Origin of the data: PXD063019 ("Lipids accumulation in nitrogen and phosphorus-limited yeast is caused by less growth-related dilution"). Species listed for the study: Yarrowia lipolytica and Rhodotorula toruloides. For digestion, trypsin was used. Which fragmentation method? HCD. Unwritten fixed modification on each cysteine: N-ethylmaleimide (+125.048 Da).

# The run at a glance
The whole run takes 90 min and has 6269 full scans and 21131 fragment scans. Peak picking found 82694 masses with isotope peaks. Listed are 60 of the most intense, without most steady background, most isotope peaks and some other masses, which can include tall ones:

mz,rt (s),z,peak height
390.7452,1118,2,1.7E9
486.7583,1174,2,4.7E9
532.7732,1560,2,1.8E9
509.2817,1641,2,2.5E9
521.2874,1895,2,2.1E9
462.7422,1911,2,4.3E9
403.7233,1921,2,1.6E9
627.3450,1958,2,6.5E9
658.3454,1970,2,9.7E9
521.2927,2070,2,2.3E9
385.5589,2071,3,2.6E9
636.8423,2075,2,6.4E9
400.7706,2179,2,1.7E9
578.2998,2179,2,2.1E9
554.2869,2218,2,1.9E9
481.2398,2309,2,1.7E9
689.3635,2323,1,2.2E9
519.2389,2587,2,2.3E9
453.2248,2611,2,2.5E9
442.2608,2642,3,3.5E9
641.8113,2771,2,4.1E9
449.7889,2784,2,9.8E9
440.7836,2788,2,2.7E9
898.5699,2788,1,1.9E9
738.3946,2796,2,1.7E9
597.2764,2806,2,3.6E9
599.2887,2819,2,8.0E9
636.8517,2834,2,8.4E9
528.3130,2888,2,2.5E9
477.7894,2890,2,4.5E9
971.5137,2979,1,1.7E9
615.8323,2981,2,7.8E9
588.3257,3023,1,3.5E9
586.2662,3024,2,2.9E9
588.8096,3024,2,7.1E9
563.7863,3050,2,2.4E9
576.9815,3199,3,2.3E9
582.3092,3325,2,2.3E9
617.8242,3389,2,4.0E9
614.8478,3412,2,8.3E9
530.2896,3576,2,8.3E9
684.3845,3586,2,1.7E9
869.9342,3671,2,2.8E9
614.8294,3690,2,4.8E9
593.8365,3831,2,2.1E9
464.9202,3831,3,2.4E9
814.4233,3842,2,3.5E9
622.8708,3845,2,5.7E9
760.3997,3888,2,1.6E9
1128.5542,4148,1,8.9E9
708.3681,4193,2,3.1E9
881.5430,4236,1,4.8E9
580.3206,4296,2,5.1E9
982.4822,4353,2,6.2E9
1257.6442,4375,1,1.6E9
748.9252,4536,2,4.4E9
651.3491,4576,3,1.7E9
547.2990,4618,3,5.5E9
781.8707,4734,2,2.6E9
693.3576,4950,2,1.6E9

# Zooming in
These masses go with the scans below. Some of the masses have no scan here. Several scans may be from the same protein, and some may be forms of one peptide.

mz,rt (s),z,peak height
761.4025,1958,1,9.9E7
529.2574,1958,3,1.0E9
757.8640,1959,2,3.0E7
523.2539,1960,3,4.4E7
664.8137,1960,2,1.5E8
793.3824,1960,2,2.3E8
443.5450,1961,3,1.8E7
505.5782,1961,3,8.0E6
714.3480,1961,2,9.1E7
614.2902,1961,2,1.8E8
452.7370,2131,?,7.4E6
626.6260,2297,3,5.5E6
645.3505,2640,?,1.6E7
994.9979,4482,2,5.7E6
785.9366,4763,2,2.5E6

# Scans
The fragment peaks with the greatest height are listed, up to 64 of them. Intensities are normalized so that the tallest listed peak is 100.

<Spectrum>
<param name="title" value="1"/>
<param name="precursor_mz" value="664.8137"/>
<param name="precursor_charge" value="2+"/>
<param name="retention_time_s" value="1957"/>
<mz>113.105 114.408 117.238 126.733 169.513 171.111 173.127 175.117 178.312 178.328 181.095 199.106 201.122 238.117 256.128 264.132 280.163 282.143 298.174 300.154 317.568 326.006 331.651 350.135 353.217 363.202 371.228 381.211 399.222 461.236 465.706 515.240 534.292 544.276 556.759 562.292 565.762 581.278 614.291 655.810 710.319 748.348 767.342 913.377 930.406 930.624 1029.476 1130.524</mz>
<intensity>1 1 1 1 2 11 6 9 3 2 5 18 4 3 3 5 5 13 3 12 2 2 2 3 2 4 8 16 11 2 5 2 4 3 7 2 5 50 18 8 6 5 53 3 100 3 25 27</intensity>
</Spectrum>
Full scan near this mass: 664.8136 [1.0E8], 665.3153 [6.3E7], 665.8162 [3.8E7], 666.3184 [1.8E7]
Ion assignments:
| m/z | ion |
|---|---|
| 175.117 | y1 |
| 581.278 | y5 |
| 710.319 | y6 |
| 767.342 | y7 |
| 930.406 | y8 |
| 465.706 | y8 2+ |
| 1029.476 | y9 |
| 515.240 | y9 2+ |
| 1130.524 | y10 |
| 565.762 | y10 2+ |
| 614.291 | y11 2+ |
| 199.106 | b2 |
| 300.154 | b3 |
| 399.222 | b4 |
| 562.292 | b5 |
| 748.348 | b7 |
| 913.377 | y8-NH3 |
| 556.759 | y10-H2O 2+ |
| 181.095 | b2-H2O |
| 282.143 | b3-H2O |
| 381.211 | b4-H2O |
| 544.276 | b5-H2O |
| 171.111 | a2 |
| 371.228 | a4 |
| 534.292 | a5 |
| 655.810 | prec-H2O 2+ |
| 173.127 | TV-CO internal |
| 201.122 | TV internal |
| 280.163 | PTV-H2O internal |
| 298.174 | PTV internal |
| 350.135 | YGE internal |
| 461.236 | PTVY internal |
Match: TPTVYGEPGHDR
ID confidence: firm
Protein: Acetyl-CoA carboxylase (FGENESH: predicted gene_1.238, A0A0K3C6V6)

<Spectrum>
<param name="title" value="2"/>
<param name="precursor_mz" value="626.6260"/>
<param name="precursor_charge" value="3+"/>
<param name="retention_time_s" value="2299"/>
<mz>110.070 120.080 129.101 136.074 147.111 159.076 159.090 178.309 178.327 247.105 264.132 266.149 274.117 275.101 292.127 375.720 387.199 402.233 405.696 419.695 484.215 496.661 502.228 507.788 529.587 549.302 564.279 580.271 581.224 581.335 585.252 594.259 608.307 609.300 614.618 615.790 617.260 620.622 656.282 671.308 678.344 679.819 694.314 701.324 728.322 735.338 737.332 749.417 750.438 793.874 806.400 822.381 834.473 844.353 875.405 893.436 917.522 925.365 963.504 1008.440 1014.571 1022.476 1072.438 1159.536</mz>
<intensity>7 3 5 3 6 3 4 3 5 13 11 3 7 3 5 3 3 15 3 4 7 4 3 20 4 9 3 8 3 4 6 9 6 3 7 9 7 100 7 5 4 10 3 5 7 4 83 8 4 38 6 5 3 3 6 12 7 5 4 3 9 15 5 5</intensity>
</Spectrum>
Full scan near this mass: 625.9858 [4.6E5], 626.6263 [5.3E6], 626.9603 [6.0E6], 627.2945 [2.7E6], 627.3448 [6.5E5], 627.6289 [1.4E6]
Ion assignments:
| m/z | ion |
|---|---|
| 147.111 | y1 |
| 402.233 | y4 |
| 549.302 | y5 |
| 678.344 | y6 |
| 806.400 | y8 |
| 893.436 | y9 |
| 1022.476 | y10 |
| 1159.536 | y11 |
| 580.271 | y11 2+ |
| 615.790 | y12 2+ |
| 679.819 | y13 2+ |
| 737.332 | y14 2+ |
| 793.874 | y15 2+ |
| 529.587 | y15 3+ |
| 875.405 | y16 2+ |
| 292.127 | b2 |
| 129.101 | y1-H2O |
| 266.149 | y5-H2O 2+ |
| 671.308 | y13-NH3 2+ |
| 728.322 | y14-H2O 2+ |
| 274.117 | b2-H2O |
| 275.101 | b2-NH3 |
| 387.199 | b3-H2O |
| 502.228 | b4-H2O |
| 701.324 | b6-H2O |
| 419.695 | b7-H2O 2+ |
| 484.215 | b8-H2O 2+ |
| 656.282 | b12-H2O 2+ |
| 264.132 | a2 |
| 620.622 | prec-H2O 3+ |
| 159.076 | SA internal |
| 110.070 | immonium H |
| 120.080 | immonium F |
| 136.074 | immonium Y |
Match: QYIDQAHESGAEFPSAK
ID confidence: firm
Protein: Acetyl-CoA carboxylase (FGENESH: predicted gene_1.238, A0A0K3C6V6)

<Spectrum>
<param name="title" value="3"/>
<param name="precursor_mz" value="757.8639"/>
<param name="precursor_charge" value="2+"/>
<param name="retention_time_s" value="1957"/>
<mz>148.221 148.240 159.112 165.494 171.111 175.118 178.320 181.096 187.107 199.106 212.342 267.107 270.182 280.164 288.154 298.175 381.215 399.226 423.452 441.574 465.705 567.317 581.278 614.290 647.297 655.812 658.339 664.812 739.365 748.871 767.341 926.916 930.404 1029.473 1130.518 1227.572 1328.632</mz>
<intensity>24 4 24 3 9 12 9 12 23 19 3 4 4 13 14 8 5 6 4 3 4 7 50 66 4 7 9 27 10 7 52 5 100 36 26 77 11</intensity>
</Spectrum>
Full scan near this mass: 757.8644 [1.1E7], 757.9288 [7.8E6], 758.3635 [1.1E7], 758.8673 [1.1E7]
Against scan 1, the neutral mass is about 186.10 Da heavier. The two peak together, so the shorter may have broken off the longer in the ion source. Recurring here: scan 1's y1, y5, y7, y8, y8 2+, y9, y10 and y11 2+.
Ion assignments:
| m/z | ion |
|---|---|
| 175.118 | y1 |
| 581.278 | y5 |
| 767.341 | y7 |
| 930.404 | y8 |
| 465.705 | y8 2+ |
| 1029.473 | y9 |
| 1130.518 | y10 |
| 1227.572 | y11 |
| 614.290 | y11 2+ |
| 1328.632 | y12 |
| 664.812 | y12 2+ |
| 187.107 | b2 |
| 288.154 | b3 |
| 655.812 | y12-H2O 2+ |
| 567.317 | b6-H2O |
| 159.112 | a2 |
| 171.111 | TP-CO internal |
| 181.096 | TP-H2O internal |
| 199.106 | TP internal |
| 280.164 | VTP-H2O internal |
| 298.175 | VTP internal |
| 399.226 | VTPT internal |
| 647.297 | PTVYGE internal |
Match: SVTPTVYGEPGHDR
ID confidence: firm
Protein: Acetyl-CoA carboxylase (FGENESH: predicted gene_1.238, A0A0K3C6V6)

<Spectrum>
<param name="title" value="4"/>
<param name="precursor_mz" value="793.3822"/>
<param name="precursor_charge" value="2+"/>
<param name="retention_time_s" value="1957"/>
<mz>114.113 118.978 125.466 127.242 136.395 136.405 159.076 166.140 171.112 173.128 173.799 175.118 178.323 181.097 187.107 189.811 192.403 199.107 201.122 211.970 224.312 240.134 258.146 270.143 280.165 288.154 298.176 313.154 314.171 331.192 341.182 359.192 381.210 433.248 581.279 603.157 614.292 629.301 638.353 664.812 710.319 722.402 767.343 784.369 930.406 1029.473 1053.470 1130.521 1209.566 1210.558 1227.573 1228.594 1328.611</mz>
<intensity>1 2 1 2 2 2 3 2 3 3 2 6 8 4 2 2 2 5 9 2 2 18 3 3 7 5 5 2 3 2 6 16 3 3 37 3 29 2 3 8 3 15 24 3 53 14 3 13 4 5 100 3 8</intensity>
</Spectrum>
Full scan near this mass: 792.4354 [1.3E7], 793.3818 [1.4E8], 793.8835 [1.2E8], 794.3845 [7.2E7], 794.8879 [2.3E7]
Relative to scan 3, the neutral mass is about 71.04 Da heavier. The two peak together, so the shorter may have broken off the longer in the ion source. Shared peaks include that scan's y7, y8, y9, y10, y11, y11 2+, y12 and y12 2+. Moved by the same mass: scan 3's b2 to 258.146 (b3 here), b3 to 359.192 (b4 here).
Ion assignments:
| m/z | ion |
|---|---|
| 175.118 | y1 |
| 581.279 | y5 |
| 710.319 | y6 |
| 767.343 | y7 |
| 930.406 | y8 |
| 1029.473 | y9 |
| 1130.521 | y10 |
| 1227.573 | y11 |
| 614.292 | y11 2+ |
| 1328.611 | y12 |
| 664.812 | y12 2+ |
| 159.076 | b2 |
| 258.146 | b3 |
| 359.192 | b4 |
| 1209.566 | y11-H2O |
| 1210.558 | y11-NH3 |
| 240.134 | b3-H2O |
| 341.182 | b4-H2O |
| 638.353 | b7-H2O |
| 784.369 | prec-H2O 2+ |
| 171.112 | TP-CO internal |
| 173.128 | VT-CO internal |
| 181.097 | TP-H2O internal |
| 187.107 | SV internal |
| 199.107 | TP internal |
| 201.122 | VT internal |
| 270.143 | SVT-H2O internal |
| 280.165 | VTP-H2O internal |
| 288.154 | SVT internal |
| 298.176 | VTP internal |
Match: ASVTPTVYGEPGHDR
ID confidence: firm
Protein: Acetyl-CoA carboxylase (FGENESH: predicted gene_1.238, A0A0K3C6V6)

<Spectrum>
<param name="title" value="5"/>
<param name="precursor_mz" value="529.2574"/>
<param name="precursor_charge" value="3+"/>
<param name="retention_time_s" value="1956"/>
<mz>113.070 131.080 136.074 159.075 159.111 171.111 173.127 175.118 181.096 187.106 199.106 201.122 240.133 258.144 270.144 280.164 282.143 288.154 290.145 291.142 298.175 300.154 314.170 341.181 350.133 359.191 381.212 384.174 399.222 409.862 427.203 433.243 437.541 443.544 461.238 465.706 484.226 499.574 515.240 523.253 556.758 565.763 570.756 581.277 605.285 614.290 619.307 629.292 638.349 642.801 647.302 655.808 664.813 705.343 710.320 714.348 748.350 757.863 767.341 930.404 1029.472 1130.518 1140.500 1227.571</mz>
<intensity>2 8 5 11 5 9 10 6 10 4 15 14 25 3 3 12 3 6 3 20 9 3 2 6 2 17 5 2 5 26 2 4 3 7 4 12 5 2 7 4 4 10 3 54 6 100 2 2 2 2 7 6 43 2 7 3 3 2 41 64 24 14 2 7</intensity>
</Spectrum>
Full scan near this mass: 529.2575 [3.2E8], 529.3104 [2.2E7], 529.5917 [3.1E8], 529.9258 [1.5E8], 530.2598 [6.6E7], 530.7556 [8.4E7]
Same neutral mass as scan 4, at another charge and at about the same time. Recurring here: that scan's y6, y7, y8, y9, y10, y11, y11 2+ and y12 2+.
Ion assignments:
| m/z | ion |
|---|---|
| 175.118 | y1 |
| 290.145 | y2 |
| 427.203 | y3 |
| 484.226 | y4 |
| 581.277 | y5 |
| 291.142 | y5 2+ |
| 710.320 | y6 |
| 767.341 | y7 |
| 384.174 | y7 2+ |
| 930.404 | y8 |
| 465.706 | y8 2+ |
| 1029.472 | y9 |
| 515.240 | y9 2+ |
| 1130.518 | y10 |
| 565.763 | y10 2+ |
| 1227.571 | y11 |
| 614.290 | y11 2+ |
| 664.813 | y12 2+ |
| 443.544 | y12 3+ |
| 714.348 | y13 2+ |
| 757.863 | y14 2+ |
| 159.075 | b2 |
| 258.144 | b3 |
| 359.191 | b4 |
| 556.758 | y10-H2O 2+ |
| 605.285 | y11-H2O 2+ |
| 655.808 | y12-H2O 2+ |
| 705.343 | y13-H2O 2+ |
| 240.133 | b3-H2O |
| 341.181 | b4-H2O |
| 638.349 | b7-H2O |
| 131.080 | a2 |
| 523.253 | prec-H2O 3+ |
| 159.111 | SV-CO internal |
| 171.111 | TP-CO internal |
| 173.127 | VT-CO internal |
| 181.096 | TP-H2O internal |
| 187.106 | SV internal |
| 199.106 | TP internal |
| 201.122 | VT internal |
| 270.144 | SVT-H2O internal |
| 280.164 | VTP-H2O internal |
| 282.143 | TPT-H2O internal |
| 288.154 | SVT internal |
| 298.175 | VTP internal |
| 300.154 | TPT internal |
| 350.133 | YGE internal |
| 399.222 | VTPT internal |
| 461.238 | PTVY internal |
| 647.302 | PTVYGE internal |
| 136.074 | immonium Y |
Match: ASVTPTVYGEPGHDR
ID confidence: firm
Protein: Acetyl-CoA carboxylase (FGENESH: predicted gene_1.238, A0A0K3C6V6)

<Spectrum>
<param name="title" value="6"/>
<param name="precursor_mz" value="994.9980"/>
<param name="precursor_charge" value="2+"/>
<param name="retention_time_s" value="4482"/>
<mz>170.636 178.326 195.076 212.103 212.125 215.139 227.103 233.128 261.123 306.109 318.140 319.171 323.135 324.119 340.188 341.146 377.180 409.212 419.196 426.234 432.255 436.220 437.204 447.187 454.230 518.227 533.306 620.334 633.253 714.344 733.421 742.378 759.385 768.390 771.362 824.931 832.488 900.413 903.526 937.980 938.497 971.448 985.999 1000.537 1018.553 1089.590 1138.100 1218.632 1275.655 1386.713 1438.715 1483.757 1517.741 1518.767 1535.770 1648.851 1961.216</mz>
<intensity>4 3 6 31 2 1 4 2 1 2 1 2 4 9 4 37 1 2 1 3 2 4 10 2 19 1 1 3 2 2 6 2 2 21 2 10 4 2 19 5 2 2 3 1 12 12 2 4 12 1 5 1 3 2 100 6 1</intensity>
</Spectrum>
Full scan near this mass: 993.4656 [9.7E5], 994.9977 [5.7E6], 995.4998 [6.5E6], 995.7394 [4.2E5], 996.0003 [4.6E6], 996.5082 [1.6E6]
Ion assignments:
| m/z | ion |
|---|---|
| 319.171 | y3 |
| 432.255 | y4 |
| 533.306 | y5 |
| 620.334 | y6 |
| 733.421 | y7 |
| 832.488 | y8 |
| 903.526 | y9 |
| 1018.553 | y10 |
| 1089.590 | y11 |
| 1218.632 | y12 |
| 1275.655 | y13 |
| 1438.715 | y14 |
| 1535.770 | y15 |
| 768.390 | y15 2+ |
| 1648.851 | y16 |
| 824.931 | y16 2+ |
| 937.980 | y18 2+ |
| 212.103 | b2 |
| 341.146 | b3 |
| 454.230 | b4 |
| 714.344 | b6 |
| 771.362 | b7 |
| 900.413 | b8 |
| 971.448 | b9 |
| 1000.537 | y10-H2O |
| 759.385 | y15-H2O 2+ |
| 195.076 | b2-NH3 |
| 323.135 | b3-H2O |
| 324.119 | b3-NH3 |
| 436.220 | b4-H2O |
| 437.204 | b4-NH3 |
| 426.234 | a4 |
| 985.999 | prec-H2O 2+ |
| 215.139 | TL internal |
| 227.103 | PE internal |
| 233.128 | PY-CO internal |
| 261.123 | PY internal |
| 340.188 | PEL internal |
| 447.187 | PYGE internal |
| 518.227 | PYGEA internal |
| 633.253 | PYGEAN[Deamidated] internal |
Match: NPELPYGEAN[Deamidated]AVLSTLSGR
ID confidence: firm
Protein: Acetyl-CoA carboxylase (FGENESH: predicted gene_1.238, A0A0K3C6V6)

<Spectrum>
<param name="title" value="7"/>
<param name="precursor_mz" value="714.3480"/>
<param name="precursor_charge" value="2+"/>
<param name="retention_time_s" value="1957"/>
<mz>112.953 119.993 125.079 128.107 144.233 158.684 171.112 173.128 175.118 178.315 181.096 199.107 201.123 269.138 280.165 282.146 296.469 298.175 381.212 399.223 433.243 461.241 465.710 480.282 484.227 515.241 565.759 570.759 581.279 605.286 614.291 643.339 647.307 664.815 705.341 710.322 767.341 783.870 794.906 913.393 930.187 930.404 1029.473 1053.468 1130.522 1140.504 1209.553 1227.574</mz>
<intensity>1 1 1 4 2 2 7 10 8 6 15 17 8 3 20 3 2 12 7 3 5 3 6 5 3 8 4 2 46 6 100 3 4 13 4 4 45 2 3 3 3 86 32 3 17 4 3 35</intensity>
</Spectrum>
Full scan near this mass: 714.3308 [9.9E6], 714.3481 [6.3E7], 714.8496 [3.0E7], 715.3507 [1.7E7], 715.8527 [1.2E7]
Against scan 3, this peptide measures about 87.03 Da lighter. The two peak together, so the shorter may have broken off the longer in the ion source. Recurring here: that scan's y7, y8, y8 2+, y9, y10, y11, y11 2+ and y12 2+. Moved by the same mass: that scan's b3 to 201.123 (b2 here).
Ion assignments:
| m/z | ion |
|---|---|
| 175.118 | y1 |
| 484.227 | y4 |
| 581.279 | y5 |
| 710.322 | y6 |
| 767.341 | y7 |
| 930.404 | y8 |
| 465.710 | y8 2+ |
| 1029.473 | y9 |
| 515.241 | y9 2+ |
| 1130.522 | y10 |
| 565.759 | y10 2+ |
| 1227.574 | y11 |
| 614.291 | y11 2+ |
| 664.815 | y12 2+ |
| 201.123 | b2 |
| 298.175 | b3 |
| 399.223 | b4 |
| 1209.553 | y11-H2O |
| 605.286 | y11-H2O 2+ |
| 280.165 | b3-H2O |
| 381.212 | b4-H2O |
| 480.282 | b5-H2O |
| 643.339 | b6-H2O |
| 173.128 | a2 |
| 705.341 | prec-H2O 2+ |
| 171.112 | TP-CO internal |
| 181.096 | TP-H2O internal |
| 199.107 | TP internal |
| 461.241 | PTVY internal |
| 647.307 | PTVYGE internal |
Match: VTPTVYGEPGHDR
ID confidence: firm
Protein: Acetyl-CoA carboxylase (FGENESH: predicted gene_1.238, A0A0K3C6V6)

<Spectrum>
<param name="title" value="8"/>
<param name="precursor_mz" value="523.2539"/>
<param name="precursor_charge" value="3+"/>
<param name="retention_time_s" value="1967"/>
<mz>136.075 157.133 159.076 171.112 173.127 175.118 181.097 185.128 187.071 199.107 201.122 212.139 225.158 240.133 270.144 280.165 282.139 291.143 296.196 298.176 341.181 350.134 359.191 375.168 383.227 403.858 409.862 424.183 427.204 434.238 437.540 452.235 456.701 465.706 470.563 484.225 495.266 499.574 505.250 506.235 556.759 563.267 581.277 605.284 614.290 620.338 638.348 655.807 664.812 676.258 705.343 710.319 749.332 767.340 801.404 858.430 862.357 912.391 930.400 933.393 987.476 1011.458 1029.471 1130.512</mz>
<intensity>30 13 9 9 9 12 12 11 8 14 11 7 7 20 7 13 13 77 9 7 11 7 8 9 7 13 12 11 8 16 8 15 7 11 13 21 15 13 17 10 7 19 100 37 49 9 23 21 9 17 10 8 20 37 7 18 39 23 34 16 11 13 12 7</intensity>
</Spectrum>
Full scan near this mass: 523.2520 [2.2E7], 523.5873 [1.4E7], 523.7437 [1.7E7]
Compared with scan 4, this peptide measures about 18.01 Da lighter. The peaks in common include scan 4's b2, b4, y1, y5, y6, y7, y8 and y9. Shifted by that mass, divided by the ion's charge: scan 4's y11 2+ to 605.284, y12 2+ to 655.807.
Ion assignments:
| m/z | ion |
|---|---|
| 175.118 | y1 |
| 427.204 | y3 |
| 484.225 | y4 |
| 581.277 | y5 |
| 291.143 | y5 2+ |
| 710.319 | y6 |
| 767.340 | y7 |
| 930.400 | y8 |
| 465.706 | y8 2+ |
| 1029.471 | y9 |
| 556.759 | y10 2+ |
| 605.284 | y11 2+ |
| 655.807 | y12 2+ |
| 437.540 | y12 3+ |
| 705.343 | y13 2+ |
| 470.563 | y13 3+ |
| 499.574 | y14 3+ |
| 159.076 | b2 |
| 359.191 | b4 |
| 638.348 | b7 |
| 858.430 | b9 |
| 987.476 | b10 |
| 563.267 | y5-H2O |
| 282.139 | y5-H2O 2+ |
| 749.332 | y7-H2O |
| 375.168 | y7-H2O 2+ |
| 912.391 | y8-H2O |
| 456.701 | y8-H2O 2+ |
| 1011.458 | y9-H2O |
| 506.235 | y9-H2O 2+ |
| 240.133 | b3-H2O |
| 341.181 | b4-H2O |
| 620.338 | b7-H2O |
| 171.112 | TP-CO internal |
| 173.127 | VT-CO internal |
| 181.097 | PT[Dehydrated] internal |
| 187.071 | GE internal |
| 199.107 | TP internal |
| 201.122 | VT internal |
| 280.165 | PT[Dehydrated]V internal |
| 298.176 | VTP internal |
| 350.134 | YGE internal |
| 136.075 | immonium Y |
Match: ASVTPT[Dehydrated]VYGEPGHDR
ID confidence: fair
Protein: Acetyl-CoA carboxylase (FGENESH: predicted gene_1.238, A0A0K3C6V6), if the peptide is right

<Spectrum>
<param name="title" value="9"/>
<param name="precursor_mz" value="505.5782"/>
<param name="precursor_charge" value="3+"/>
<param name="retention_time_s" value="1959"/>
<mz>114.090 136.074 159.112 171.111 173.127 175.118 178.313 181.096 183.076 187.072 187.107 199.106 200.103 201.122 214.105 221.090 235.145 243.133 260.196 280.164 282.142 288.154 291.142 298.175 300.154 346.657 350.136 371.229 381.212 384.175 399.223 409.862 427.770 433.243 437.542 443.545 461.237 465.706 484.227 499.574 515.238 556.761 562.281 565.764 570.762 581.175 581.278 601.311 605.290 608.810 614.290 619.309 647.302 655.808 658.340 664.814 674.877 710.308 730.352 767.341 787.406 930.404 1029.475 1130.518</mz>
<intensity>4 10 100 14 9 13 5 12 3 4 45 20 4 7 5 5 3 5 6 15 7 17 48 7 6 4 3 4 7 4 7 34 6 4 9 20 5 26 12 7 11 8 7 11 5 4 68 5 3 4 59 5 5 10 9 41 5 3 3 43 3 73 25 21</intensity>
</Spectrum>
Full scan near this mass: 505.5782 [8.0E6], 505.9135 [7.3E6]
Same neutral mass as scan 3, in a different charge state and at about the same time. Shared peaks include scan 3's y5, y7, y8, y8 2+, y9, y10, y11 2+ and y12 2+.
Ion assignments:
| m/z | ion |
|---|---|
| 175.118 | y1 |
| 214.105 | y3 2+ |
| 484.227 | y4 |
| 581.278 | y5 |
| 291.142 | y5 2+ |
| 767.341 | y7 |
| 384.175 | y7 2+ |
| 930.404 | y8 |
| 465.706 | y8 2+ |
| 1029.475 | y9 |
| 515.238 | y9 2+ |
| 1130.518 | y10 |
| 565.764 | y10 2+ |
| 614.290 | y11 2+ |
| 409.862 | y11 3+ |
| 664.814 | y12 2+ |
| 443.545 | y12 3+ |
| 187.107 | b2 |
| 288.154 | b3 |
| 346.657 | y6-H2O 2+ |
| 556.761 | y10-H2O 2+ |
| 605.290 | y11-H2O 2+ |
| 655.808 | y12-H2O 2+ |
| 787.406 | b8-H2O |
| 159.112 | a2 |
| 499.574 | prec-H2O 3+ |
| 171.111 | TP-CO internal |
| 173.127 | VT-CO internal |
| 181.096 | TP-H2O internal |
| 187.072 | GE internal |
| 199.106 | TP internal |
| 201.122 | VT internal |
| 221.090 | YG internal |
| 280.164 | VTP-H2O internal |
| 282.142 | TPT-H2O internal |
| 298.175 | VTP internal |
| 300.154 | TPT internal |
| 350.136 | YGE internal |
| 399.223 | VTPT internal |
| 461.237 | PTVY internal |
| 647.302 | PTVYGE internal |
| 136.074 | immonium Y |
Match: SVTPTVYGEPGHDR
ID confidence: firm
Protein: Acetyl-CoA carboxylase (FGENESH: predicted gene_1.238, A0A0K3C6V6)

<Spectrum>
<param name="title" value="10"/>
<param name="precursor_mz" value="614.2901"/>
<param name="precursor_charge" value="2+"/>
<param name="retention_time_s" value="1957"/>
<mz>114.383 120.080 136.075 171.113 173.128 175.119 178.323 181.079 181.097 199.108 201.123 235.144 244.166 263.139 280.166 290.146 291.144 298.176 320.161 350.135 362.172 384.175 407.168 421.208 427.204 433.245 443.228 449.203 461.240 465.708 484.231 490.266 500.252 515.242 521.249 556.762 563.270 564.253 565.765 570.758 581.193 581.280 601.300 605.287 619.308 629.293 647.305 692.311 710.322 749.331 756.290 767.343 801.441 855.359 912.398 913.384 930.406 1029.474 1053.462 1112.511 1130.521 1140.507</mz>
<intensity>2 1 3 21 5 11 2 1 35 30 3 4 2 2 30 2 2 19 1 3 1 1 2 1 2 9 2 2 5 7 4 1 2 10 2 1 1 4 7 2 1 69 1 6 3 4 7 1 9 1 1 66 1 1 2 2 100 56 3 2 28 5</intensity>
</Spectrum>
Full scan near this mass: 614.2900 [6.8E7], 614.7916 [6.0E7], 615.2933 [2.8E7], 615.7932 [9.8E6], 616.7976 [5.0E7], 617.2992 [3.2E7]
Against scan 1, this peptide measures about 101.05 Da lighter. The two peak together, so the shorter may have broken off the longer in the ion source. Recurring here: that scan's y6, y7, y8, y8 2+, y9, y9 2+, y10 and y10 2+. Shifted by that mass: scan 1's b3 to 199.108 (b2 here), b4 to 298.176 (b3 here), b5 to 461.240 (b4 here), b7 to 647.305 (b6 here).
Ion assignments:
| m/z | ion |
|---|---|
| 175.119 | y1 |
| 290.146 | y2 |
| 427.204 | y3 |
| 484.231 | y4 |
| 581.280 | y5 |
| 291.144 | y5 2+ |
| 710.322 | y6 |
| 767.343 | y7 |
| 384.175 | y7 2+ |
| 930.406 | y8 |
| 465.708 | y8 2+ |
| 1029.474 | y9 |
| 515.242 | y9 2+ |
| 1130.521 | y10 |
| 565.765 | y10 2+ |
| 199.108 | b2 |
| 298.176 | b3 |
| 461.240 | b4 |
| 647.305 | b6 |
| 1053.462 | b10 |
| 563.270 | y5-H2O |
| 564.253 | y5-NH3 |
| 692.311 | y6-H2O |
| 749.331 | y7-H2O |
| 912.398 | y8-H2O |
| 913.384 | y8-NH3 |
| 1112.511 | y10-H2O |
| 556.762 | y10-H2O 2+ |
| 181.097 | b2-H2O |
| 280.166 | b3-H2O |
| 443.228 | b4-H2O |
| 500.252 | b5-H2O |
| 629.293 | b6-H2O |
| 171.113 | a2 |
| 433.245 | a4 |
| 619.308 | a6 |
| 605.287 | prec-H2O 2+ |
| 173.128 | TV-CO internal |
| 201.123 | TV internal |
| 235.144 | VY-CO internal |
| 263.139 | VY internal |
| 320.161 | VYG internal |
| 350.135 | YGE internal |
| 407.168 | PGHD internal |
| 421.208 | TVYG internal |
| 449.203 | VYGE internal |
| 136.075 | immonium Y |
Match: PTVYGEPGHDR
ID confidence: firm
Protein: Acetyl-CoA carboxylase (FGENESH: predicted gene_1.238, A0A0K3C6V6)

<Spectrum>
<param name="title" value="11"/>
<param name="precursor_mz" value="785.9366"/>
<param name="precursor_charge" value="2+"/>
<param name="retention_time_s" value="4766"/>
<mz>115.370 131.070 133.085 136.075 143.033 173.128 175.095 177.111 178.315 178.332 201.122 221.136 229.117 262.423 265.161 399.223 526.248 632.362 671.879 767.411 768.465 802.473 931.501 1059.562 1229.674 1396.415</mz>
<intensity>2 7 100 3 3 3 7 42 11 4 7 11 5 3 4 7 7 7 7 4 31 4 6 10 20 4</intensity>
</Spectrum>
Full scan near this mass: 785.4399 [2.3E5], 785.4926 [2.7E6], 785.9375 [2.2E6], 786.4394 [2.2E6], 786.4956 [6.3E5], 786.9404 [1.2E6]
Ion assignments:
| m/z | ion |
|---|---|
| 632.362 | y6 |
| 802.473 | y8 |
| 931.501 | y9 |
| 1059.562 | y10 |
| 1229.674 | y12 |
| 671.879 | y13 2+ |
| 229.117 | b2 |
| 399.223 | b4 |
| 201.122 | a2 |
Match: DIIGLQEGLGVESLK
ID confidence: firm
Protein: Acetyl-CoA carboxylase (FGENESH: predicted gene_1.238, A0A0K3C6V6)

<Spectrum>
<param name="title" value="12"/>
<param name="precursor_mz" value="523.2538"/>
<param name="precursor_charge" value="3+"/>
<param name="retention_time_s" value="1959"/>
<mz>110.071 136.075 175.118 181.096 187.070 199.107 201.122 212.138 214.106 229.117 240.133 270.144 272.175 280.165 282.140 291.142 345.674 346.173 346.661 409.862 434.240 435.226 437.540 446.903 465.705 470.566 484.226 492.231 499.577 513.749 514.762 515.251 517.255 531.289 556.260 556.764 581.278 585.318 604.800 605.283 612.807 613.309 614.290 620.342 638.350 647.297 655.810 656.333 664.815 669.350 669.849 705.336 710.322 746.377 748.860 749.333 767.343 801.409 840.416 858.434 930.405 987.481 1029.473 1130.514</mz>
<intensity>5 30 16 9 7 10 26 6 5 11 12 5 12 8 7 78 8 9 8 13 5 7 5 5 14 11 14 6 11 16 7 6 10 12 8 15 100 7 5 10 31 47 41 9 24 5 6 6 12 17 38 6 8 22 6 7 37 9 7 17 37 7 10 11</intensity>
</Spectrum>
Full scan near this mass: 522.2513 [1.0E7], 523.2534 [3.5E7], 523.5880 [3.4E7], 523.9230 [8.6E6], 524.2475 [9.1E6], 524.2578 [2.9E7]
Ion assignments:
| m/z | ion |
|---|---|
| 175.118 | y1 |
| 214.106 | y3 2+ |
| 484.226 | y4 |
| 581.278 | y5 |
| 291.142 | y5 2+ |
| 710.322 | y6 |
| 767.343 | y7 |
| 930.405 | y8 |
| 465.705 | y8 2+ |
| 1029.473 | y9 |
| 1130.514 | y10 |
| 614.290 | y11 2+ |
| 655.810 | y12 2+ |
| 437.540 | y12 3+ |
| 470.566 | y13 3+ |
| 748.860 | y14 2+ |
| 499.577 | y14 3+ |
| 638.350 | b7 |
| 801.409 | b8 |
| 858.434 | b9 |
| 987.481 | b10 |
| 282.140 | y5-H2O 2+ |
| 346.661 | y6-H2O 2+ |
| 749.333 | y7-H2O |
| 556.764 | y10-H2O 2+ |
| 605.283 | y11-H2O 2+ |
| 647.297 | y12-NH3 2+ |
| 240.133 | b3-H2O |
| 620.342 | b7-H2O |
| 840.416 | b9-H2O |
| 517.255 | prec-H2O 3+ |
| 181.096 | T[Dehydrated]P internal |
| 187.070 | GE internal |
| 199.107 | PT internal |
| 201.122 | TV internal |
| 270.144 | SVT[Dehydrated] internal |
| 280.165 | VT[Dehydrated]P internal |
| 110.071 | immonium H |
| 136.075 | immonium Y |
Match: ASVT[Dehydrated]PTVYGEPGHDR
ID confidence: tentative
Close rivals: AS[Dehydrated]VTPTVYGEPGHDR (speculative); ASVTPT[Dehydrated]VYGEPGHDR (speculative)
The site of the modification is ambiguous.
Protein: Acetyl-CoA carboxylase (FGENESH: predicted gene_1.238, A0A0K3C6V6)

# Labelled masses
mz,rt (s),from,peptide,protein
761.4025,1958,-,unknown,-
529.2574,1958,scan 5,ASVTPTVYGEPGHDR,Acetyl-CoA carboxylase (A0A0K3C6V6)
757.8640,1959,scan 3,SVTPTVYGEPGHDR,Acetyl-CoA carboxylase (A0A0K3C6V6)
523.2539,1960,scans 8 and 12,ASVTPT[Dehydrated]VYGEPGHDR (uncertain),"Acetyl-CoA carboxylase (A0A0K3C6V6), if the peptide is right"
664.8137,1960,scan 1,TPTVYGEPGHDR,Acetyl-CoA carboxylase (A0A0K3C6V6)
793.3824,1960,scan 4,ASVTPTVYGEPGHDR,Acetyl-CoA carboxylase (A0A0K3C6V6)
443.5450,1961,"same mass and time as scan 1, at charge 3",TPTVYGEPGHDR,Acetyl-CoA carboxylase (A0A0K3C6V6)
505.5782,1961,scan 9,SVTPTVYGEPGHDR,Acetyl-CoA carboxylase (A0A0K3C6V6)
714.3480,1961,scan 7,VTPTVYGEPGHDR,Acetyl-CoA carboxylase (A0A0K3C6V6)
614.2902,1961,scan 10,PTVYGEPGHDR,Acetyl-CoA carboxylase (A0A0K3C6V6)
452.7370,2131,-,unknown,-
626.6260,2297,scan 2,QYIDQAHESGAEFPSAK,Acetyl-CoA carboxylase (A0A0K3C6V6)
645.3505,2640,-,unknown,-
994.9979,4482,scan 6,NPELPYGEAN[Deamidated]AVLSTLSGR,Acetyl-CoA carboxylase (A0A0K3C6V6)
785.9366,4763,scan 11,DIIGLQEGLGVESLK,Acetyl-CoA carboxylase (A0A0K3C6V6)

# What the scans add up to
- Scans 1, 2, 3, 4, 5, 6, 7, 9, 10, 11 and 12: 8 peptides of Acetyl-CoA carboxylase (FGENESH: predicted gene_1.238, A0A0K3C6V6). These scans cover residues 835-853, 864-880, 1046-1060 and 1692-1706 of its 2233 residues. Scan 8 may belong here too.